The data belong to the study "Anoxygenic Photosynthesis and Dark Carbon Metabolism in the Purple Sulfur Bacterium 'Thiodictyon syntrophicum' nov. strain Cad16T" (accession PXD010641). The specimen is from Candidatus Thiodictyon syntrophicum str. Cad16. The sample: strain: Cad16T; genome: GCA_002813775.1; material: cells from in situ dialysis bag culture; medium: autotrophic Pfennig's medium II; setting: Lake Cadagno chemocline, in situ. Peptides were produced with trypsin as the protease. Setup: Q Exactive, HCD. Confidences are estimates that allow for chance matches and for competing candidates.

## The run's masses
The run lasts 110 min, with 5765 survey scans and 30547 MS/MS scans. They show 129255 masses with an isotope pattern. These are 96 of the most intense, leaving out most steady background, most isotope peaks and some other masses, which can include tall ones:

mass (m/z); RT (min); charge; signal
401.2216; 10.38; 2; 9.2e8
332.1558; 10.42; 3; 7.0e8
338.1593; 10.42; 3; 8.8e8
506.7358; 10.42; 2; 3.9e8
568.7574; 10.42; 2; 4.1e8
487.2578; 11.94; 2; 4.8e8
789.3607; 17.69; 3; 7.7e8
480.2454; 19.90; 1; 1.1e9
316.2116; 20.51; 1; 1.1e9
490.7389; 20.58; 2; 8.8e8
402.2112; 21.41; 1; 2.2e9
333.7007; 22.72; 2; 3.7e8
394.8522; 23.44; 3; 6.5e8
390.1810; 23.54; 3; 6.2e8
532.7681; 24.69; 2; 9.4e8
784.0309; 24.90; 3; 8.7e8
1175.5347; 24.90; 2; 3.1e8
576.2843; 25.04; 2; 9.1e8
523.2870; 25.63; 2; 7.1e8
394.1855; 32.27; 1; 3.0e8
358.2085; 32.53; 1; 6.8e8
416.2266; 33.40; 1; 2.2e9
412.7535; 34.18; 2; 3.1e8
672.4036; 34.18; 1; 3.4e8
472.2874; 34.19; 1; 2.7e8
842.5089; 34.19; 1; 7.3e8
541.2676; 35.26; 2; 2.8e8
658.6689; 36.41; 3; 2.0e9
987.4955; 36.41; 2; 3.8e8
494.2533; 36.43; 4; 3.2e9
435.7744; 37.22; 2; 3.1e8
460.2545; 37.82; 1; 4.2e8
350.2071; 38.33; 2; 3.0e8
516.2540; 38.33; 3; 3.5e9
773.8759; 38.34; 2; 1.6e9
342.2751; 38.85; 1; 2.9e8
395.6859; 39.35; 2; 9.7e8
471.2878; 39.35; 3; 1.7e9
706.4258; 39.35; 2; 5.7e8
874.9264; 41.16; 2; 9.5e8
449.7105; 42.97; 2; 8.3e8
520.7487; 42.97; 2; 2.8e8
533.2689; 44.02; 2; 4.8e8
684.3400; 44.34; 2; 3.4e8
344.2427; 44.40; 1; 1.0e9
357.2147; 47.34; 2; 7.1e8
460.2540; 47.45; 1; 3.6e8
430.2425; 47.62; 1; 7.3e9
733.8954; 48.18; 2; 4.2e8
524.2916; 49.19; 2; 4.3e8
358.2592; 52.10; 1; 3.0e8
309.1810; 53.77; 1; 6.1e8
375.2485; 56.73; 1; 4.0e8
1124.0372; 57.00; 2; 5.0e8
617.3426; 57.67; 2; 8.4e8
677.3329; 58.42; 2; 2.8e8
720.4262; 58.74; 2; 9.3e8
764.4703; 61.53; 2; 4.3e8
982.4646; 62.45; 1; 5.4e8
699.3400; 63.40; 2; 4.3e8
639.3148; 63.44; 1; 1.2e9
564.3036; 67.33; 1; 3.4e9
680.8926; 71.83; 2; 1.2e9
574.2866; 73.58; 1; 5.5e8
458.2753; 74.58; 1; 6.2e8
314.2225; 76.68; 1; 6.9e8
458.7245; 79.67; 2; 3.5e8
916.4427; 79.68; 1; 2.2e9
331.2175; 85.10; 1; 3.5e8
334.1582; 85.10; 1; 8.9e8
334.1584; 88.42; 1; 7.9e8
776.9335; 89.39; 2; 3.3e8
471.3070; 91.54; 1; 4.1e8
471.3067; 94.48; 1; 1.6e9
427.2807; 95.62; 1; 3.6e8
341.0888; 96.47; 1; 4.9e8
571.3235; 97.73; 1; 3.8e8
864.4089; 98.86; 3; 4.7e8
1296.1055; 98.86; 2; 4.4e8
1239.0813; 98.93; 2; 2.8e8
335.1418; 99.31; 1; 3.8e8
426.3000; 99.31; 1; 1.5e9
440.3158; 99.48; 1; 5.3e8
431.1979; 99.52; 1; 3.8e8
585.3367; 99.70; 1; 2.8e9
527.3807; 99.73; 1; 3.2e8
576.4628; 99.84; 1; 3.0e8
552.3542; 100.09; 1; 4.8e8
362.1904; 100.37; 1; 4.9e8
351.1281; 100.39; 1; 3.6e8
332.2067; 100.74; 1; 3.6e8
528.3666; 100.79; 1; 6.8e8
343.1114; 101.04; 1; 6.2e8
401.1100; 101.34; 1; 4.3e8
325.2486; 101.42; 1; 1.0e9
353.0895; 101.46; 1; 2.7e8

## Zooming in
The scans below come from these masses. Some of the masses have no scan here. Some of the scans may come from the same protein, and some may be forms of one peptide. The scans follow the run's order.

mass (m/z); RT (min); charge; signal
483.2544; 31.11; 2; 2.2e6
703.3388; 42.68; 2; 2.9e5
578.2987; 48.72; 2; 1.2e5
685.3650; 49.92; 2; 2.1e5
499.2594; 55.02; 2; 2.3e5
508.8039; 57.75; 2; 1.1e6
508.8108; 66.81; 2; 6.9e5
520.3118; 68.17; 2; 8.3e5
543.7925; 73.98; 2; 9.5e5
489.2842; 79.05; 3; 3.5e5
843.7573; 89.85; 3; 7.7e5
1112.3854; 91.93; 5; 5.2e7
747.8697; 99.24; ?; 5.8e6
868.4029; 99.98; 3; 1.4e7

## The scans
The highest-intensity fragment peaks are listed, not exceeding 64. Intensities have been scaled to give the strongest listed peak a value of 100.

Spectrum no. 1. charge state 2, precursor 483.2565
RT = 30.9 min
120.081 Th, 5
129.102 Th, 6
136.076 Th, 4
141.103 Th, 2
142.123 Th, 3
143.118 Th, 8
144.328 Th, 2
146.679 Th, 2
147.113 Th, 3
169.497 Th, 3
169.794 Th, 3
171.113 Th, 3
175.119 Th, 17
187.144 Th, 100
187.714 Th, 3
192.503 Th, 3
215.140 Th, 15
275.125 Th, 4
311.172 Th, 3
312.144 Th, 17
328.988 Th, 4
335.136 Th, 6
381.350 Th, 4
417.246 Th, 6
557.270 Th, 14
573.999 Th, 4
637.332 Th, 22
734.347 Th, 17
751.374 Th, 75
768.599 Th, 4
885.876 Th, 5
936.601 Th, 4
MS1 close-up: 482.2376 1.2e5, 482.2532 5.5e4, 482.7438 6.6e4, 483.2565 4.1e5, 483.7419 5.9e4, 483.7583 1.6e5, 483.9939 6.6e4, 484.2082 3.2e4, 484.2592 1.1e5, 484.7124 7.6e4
Assignment: TLNGYIER (firm, 98%)
Source protein: DNA gyrase subunit B (gyrB, A0A2K8U1Q8, Candidatus Thiodictyon)
Ions assigned: 136.08 is immonium Y; 175.12 is y1; 187.14 is a2; 215.14 is b2; 311.17 is b3-H2O; 335.14 is int NGY; 417.25 is y3; 637.33 is y5; 734.35 is y6-NH3; 751.37 is y6

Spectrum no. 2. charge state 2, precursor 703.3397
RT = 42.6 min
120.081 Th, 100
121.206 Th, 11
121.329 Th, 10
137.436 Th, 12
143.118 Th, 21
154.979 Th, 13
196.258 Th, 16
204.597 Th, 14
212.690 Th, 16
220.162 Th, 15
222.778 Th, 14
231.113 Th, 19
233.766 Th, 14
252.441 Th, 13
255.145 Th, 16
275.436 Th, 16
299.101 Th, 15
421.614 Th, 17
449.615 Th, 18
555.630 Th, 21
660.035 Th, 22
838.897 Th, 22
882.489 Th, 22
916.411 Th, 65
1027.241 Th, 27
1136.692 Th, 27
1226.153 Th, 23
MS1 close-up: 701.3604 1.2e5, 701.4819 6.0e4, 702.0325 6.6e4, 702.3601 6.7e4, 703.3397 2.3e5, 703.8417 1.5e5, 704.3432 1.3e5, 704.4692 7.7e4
Assignment: unknown

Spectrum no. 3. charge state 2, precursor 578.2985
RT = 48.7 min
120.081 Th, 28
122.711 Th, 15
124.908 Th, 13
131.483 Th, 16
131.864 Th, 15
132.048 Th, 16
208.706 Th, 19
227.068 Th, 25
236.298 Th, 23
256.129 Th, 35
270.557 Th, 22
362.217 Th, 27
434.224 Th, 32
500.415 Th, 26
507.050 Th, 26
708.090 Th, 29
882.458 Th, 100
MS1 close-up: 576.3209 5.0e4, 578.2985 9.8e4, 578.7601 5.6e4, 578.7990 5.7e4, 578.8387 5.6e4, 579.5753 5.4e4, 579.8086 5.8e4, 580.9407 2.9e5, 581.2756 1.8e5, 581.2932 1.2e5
Assignment: SSVFTSITDAK (tentative, 60%)
Source protein: Glycoside hydrolase 123 C-terminal domain-containing protein (THSYN_14360, A0A2K8U8U4, Candidatus Thiodictyon), if the peptide is right
Ions assigned: 120.08 is immonium F; 256.13 is b3-H2O; 434.22 is y4; 882.46 is y8

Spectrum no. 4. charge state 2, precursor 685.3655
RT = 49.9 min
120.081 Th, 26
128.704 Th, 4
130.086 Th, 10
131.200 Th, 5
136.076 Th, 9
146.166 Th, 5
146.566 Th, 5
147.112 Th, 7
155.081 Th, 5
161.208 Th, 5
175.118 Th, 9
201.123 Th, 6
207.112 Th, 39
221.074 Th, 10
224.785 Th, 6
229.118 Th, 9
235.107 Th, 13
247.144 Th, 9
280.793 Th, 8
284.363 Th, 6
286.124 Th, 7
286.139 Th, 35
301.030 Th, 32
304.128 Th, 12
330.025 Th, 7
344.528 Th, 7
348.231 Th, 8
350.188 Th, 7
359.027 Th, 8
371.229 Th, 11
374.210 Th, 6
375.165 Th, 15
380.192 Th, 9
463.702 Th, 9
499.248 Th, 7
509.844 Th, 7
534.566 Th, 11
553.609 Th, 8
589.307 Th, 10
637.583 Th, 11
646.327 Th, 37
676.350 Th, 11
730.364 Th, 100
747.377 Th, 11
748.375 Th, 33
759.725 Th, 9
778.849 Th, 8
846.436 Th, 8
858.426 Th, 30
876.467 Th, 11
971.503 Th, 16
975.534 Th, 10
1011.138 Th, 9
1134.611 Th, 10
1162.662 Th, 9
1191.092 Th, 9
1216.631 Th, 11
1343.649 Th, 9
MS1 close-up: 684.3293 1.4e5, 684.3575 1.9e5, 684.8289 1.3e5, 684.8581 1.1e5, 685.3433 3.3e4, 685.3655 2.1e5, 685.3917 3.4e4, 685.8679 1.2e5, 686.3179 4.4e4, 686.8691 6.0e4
Assignment: VEGLLQPGAQMAR (good, 90%)
Source protein: DNA gyrase subunit B (gyrB, A0A2K8U1Q8, Candidatus Thiodictyon)
Ions assigned: 175.12 is y1; 201.12 is a2; 229.12 is b2; 286.14 is b3; 730.36 is y7; 858.43 is y8; 971.50 is y9

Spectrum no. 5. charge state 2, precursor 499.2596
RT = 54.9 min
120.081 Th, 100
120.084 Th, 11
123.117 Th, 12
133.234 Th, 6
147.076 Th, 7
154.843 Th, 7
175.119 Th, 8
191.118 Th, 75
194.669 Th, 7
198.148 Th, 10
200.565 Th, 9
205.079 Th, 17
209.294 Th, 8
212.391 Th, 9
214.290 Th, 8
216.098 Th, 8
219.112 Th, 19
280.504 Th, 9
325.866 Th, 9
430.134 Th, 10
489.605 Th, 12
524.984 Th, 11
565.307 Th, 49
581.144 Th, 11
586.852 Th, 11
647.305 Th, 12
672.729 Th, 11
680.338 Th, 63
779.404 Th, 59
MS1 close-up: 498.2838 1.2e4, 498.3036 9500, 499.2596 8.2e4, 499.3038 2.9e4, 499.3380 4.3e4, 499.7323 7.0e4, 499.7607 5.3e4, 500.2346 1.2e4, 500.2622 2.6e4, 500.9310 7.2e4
Assignment: AFVDYLNR (good, 85%)
Source protein: DNA gyrase subunit B (gyrB, A0A2K8U1Q8, Candidatus Thiodictyon)
Ions assigned: 120.08 is immonium F; 175.12 is y1; 191.12 is a2; 219.11 is b2; 565.31 is y4; 680.34 is y5; 779.40 is y6

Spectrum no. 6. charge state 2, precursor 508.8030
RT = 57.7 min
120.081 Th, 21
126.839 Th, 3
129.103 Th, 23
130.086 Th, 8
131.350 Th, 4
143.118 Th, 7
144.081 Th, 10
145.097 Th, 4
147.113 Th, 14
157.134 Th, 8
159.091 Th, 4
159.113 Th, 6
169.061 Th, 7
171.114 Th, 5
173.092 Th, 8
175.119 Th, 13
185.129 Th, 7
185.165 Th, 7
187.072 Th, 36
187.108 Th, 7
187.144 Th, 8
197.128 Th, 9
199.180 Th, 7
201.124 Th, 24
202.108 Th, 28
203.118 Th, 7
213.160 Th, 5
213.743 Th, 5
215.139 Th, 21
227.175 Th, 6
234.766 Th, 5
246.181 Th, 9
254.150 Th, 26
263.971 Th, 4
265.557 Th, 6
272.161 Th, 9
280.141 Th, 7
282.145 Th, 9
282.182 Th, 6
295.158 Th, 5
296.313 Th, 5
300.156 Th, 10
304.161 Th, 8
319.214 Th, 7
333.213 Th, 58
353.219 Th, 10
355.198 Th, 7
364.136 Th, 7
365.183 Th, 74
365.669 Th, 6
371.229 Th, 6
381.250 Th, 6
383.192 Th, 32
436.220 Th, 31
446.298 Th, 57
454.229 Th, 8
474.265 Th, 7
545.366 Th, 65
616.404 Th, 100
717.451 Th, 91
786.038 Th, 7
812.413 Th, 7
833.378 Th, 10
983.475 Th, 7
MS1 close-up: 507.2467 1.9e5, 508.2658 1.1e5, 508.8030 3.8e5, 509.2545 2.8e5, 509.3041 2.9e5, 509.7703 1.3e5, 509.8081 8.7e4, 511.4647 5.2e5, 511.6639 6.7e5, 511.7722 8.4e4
Assignment: EGLTAVLSVK (firm, 99%)
Source protein: DNA gyrase subunit B (gyrB, A0A2K8U1Q8, Candidatus Thiodictyon)
Ions assigned: 129.10 is y1-H2O; 130.09 is y1-NH3; 143.12 is int GL-CO; 145.10 is int TA-CO; 147.11 is y1; 159.11 is int SV-CO; 169.06 is b2-H2O; 171.11 is int GL; 173.09 is int TA; 185.17 is int VL-CO; 187.07 is b2; 187.11 is int SV; 187.14 is int LT-CO; 197.13 is int LT-H2O; 201.12 is int LS; 213.16 is int VL; 215.14 is int LT; 246.18 is y2; 272.16 is a3; 282.15 is b3-H2O; 300.16 is b3; 333.21 is y3; 371.23 is int AVLS; 383.19 is b4-H2O; 446.30 is y4; 454.23 is b5-H2O; 545.37 is y5; 616.40 is y6; 717.45 is y7

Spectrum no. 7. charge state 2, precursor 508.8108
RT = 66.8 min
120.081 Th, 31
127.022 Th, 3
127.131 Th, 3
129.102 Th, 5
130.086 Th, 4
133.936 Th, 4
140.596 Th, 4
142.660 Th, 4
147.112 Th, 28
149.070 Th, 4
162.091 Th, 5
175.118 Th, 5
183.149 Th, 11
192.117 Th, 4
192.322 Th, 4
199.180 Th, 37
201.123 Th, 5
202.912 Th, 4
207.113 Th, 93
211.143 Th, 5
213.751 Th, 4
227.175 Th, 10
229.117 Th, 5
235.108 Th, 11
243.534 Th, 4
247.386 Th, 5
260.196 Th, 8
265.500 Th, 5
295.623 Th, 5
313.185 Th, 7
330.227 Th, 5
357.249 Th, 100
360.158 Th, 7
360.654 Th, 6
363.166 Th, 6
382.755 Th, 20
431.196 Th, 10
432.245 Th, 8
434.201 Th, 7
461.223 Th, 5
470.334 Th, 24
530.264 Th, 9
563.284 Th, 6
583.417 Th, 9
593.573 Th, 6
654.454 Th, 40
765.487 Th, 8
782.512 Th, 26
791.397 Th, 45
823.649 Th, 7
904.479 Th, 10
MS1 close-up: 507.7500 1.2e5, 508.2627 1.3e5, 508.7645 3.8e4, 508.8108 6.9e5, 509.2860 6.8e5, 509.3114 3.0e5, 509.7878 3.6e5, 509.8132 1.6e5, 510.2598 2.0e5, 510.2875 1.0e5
Assignment: SFQAILPLK (firm, 99%)
Source protein: DNA gyrase subunit B (gyrB, A0A2K8U1Q8, Candidatus Thiodictyon)
Ions assigned: 120.08 is immonium F; 129.10 is y1-H2O; 130.09 is y1-NH3; 147.11 is y1; 183.15 is int LP-CO; 207.11 is a2; 211.14 is int LP; 235.11 is b2; 260.20 is y2; 313.19 is int QAI; 357.25 is y3; 363.17 is b3; 434.20 is b4; 470.33 is y4; 530.26 is b5-NH3; 583.42 is y5; 654.45 is y6; 765.49 is y7-NH3; 782.51 is y7
Further peaks fit a co-eluting peptide: LLDLMAVDK (2+, m/z 509.29): 227.18 is b2; 432.25 is y4; 563.28 is y5; 791.40 is y7; 904.48 is y8

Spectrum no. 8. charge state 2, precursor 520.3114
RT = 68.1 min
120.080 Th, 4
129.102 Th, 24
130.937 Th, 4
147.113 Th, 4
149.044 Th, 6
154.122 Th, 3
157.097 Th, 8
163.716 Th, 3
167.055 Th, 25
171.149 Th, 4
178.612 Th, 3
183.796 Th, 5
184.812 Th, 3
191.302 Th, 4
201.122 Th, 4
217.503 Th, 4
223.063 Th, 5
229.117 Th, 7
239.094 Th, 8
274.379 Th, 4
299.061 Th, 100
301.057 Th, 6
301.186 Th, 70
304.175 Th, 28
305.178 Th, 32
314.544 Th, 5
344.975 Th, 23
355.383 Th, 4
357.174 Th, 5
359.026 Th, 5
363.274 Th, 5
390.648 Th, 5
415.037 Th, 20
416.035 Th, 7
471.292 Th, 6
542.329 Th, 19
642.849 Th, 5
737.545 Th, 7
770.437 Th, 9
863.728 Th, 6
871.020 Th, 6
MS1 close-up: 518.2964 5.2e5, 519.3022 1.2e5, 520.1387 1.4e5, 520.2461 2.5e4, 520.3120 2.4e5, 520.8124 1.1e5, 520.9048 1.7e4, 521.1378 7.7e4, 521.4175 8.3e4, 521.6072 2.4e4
Assignment: GVLDIAGLPGK (firm, 99%)
Source protein: DNA gyrase subunit B (gyrB, A0A2K8U1Q8, Candidatus Thiodictyon)
Ions assigned: 129.10 is a2; 147.11 is y1; 157.10 is b2; 301.19 is y3; 357.17 is int DIAG; 471.29 is y5; 542.33 is y6; 770.44 is y8

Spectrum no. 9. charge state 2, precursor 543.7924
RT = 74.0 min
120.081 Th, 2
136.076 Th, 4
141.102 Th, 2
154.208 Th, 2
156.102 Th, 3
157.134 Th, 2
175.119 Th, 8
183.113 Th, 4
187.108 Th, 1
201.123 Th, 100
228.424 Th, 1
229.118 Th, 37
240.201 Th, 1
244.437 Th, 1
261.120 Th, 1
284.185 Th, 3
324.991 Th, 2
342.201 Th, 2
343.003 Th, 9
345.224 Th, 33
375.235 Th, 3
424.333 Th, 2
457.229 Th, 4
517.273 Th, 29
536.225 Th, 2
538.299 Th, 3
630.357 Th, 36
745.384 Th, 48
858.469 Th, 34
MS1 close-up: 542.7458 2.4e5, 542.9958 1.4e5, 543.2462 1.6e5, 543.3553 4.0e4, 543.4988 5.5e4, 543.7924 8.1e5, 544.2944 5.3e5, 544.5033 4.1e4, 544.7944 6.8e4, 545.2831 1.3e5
Assignment: DIIDLGDGIR (firm, 99%)
Source protein: DNA gyrase subunit B (gyrB, A0A2K8U1Q8, Candidatus Thiodictyon)
Ions assigned: 175.12 is y1; 201.12 is a2; 229.12 is b2; 342.20 is b3; 345.22 is y3; 457.23 is b4; 517.27 is y5; 630.36 is y6; 745.38 is y7; 858.47 is y8

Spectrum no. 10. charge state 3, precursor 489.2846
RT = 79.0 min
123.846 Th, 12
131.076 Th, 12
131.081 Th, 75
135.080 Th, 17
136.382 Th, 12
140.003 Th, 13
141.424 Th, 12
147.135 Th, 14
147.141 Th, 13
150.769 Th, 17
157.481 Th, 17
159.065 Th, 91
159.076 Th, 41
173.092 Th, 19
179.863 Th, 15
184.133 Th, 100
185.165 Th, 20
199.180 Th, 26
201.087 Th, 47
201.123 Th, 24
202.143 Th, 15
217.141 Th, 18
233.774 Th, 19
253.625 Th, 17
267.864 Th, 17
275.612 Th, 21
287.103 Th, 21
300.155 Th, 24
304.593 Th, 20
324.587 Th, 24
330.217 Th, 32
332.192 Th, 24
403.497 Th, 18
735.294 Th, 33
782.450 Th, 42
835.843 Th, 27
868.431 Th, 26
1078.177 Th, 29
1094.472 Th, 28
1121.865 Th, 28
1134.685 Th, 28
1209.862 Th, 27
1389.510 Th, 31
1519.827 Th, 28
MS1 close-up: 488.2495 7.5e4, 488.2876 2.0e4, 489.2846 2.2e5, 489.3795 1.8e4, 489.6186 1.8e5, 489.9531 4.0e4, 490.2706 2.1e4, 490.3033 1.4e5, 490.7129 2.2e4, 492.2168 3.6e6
Assignment: SAAEVILTVLHAGGK (tentative, 40%)
Source protein: DNA gyrase subunit B (gyrB, A0A2K8U1Q8, Candidatus Thiodictyon), if the peptide is right
Ions assigned: 131.08 is y3^2; 159.08 is b2; 332.19 is y4; 782.45 is y8

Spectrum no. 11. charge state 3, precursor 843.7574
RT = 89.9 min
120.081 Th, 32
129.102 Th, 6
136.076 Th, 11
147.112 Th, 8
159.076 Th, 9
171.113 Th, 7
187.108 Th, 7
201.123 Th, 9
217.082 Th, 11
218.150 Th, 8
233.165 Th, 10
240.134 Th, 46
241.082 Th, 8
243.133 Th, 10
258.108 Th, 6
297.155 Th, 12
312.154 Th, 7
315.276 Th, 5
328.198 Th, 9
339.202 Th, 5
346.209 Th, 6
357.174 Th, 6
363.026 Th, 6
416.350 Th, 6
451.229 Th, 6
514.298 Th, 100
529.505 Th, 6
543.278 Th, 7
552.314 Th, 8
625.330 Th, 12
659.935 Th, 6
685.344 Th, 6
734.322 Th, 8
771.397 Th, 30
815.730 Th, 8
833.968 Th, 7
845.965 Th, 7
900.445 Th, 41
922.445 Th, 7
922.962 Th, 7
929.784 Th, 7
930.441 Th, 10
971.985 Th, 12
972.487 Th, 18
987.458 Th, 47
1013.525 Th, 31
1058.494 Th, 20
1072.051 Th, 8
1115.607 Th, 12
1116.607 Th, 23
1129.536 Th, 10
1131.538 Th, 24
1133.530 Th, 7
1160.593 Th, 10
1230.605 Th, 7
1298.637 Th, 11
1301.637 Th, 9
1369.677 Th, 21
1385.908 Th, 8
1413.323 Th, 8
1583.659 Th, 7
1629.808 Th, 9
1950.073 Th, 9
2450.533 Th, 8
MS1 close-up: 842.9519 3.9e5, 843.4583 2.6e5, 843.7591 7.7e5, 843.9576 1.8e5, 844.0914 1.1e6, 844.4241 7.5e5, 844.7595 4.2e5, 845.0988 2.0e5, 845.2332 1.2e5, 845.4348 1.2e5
Assignment: ASVESLVVDHFNAFLEEQPAQAK (firm, 99%)
Source protein: DNA gyrase subunit B (gyrB, A0A2K8U1Q8, Candidatus Thiodictyon)
Ions assigned: 120.08 is immonium F; 129.10 is y1-H2O; 147.11 is y1; 159.08 is b2; 187.11 is int SV; 201.12 is y2-NH3; 217.08 is int ES; 218.15 is y2; 240.13 is b3-H2O; 243.13 is int LE; 258.11 is int EQ; 297.16 is int QPA; 328.20 is y3-H2O; 346.21 is y3; 451.23 is int VVDH; 514.30 is y5; 625.33 is y6-NH3; 685.34 is b13^2; 771.40 is y7; 900.45 is y8; 922.45 is y16^2; 971.99 is y17^2; 972.49 is y17^2+i; 1013.53 is y9; 1072.05 is y19^2; 1160.59 is y10; 1298.64 is b12; 1369.68 is b13; 1629.81 is b15

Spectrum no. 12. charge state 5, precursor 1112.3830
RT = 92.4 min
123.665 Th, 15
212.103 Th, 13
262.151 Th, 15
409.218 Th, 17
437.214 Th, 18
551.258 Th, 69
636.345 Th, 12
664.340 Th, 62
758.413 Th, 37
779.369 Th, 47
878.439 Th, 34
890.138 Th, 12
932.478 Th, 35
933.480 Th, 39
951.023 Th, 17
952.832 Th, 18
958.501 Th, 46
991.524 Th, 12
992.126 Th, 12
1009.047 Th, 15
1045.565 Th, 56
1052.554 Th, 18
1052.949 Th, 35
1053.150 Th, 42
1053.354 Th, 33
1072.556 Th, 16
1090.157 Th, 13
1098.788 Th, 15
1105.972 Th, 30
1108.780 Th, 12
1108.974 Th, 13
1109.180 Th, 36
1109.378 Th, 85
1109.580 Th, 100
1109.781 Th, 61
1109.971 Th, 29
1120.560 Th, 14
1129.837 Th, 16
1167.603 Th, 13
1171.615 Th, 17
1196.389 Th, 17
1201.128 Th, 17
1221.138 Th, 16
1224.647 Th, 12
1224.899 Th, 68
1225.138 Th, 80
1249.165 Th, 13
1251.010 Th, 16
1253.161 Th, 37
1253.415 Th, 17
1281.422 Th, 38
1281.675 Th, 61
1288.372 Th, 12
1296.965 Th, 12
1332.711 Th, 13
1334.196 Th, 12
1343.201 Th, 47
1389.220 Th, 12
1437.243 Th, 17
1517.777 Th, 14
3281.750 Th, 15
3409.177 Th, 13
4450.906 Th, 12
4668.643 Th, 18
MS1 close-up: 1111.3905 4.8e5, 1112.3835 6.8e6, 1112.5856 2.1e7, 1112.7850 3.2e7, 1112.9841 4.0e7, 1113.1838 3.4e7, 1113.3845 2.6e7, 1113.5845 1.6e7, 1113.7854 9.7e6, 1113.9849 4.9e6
Assignment: unknown

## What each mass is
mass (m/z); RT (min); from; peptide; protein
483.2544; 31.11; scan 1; TLNGYIER; gyrB
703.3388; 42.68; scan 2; not assigned; -
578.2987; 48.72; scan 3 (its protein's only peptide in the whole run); SSVFTSITDAK (uncertain); Glycoside hydrolase 123 C-terminal domain-containing protein (A0A2K8U8U4), if the peptide is right (rests on one peptide)
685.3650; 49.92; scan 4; VEGLLQPGAQMAR; gyrB
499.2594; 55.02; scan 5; AFVDYLNR; gyrB
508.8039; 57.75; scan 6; EGLTAVLSVK; gyrB
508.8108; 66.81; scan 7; SFQAILPLK; gyrB
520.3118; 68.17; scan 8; GVLDIAGLPGK; gyrB
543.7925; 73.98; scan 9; DIIDLGDGIR; gyrB
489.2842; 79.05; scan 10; SAAEVILTVLHAGGK (only a guess); gyrB, if the peptide is right
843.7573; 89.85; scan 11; ASVESLVVDHFNAFLEEQPAQAK; gyrB
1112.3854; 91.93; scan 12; not assigned; -
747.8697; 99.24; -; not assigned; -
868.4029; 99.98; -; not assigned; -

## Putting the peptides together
- Scans 1, 4, 5, 6, 7, 8, 9 and 11: 8 peptides of DNA gyrase subunit B (gyrB, A0A2K8U1Q8, Candidatus Thiodictyon). These scans cover residues 221-228, 289-296, 314-323, 344-366, 393-403, 436-444, 696-708 and 714-723 of its 803 residues. Scan 10 may belong here too.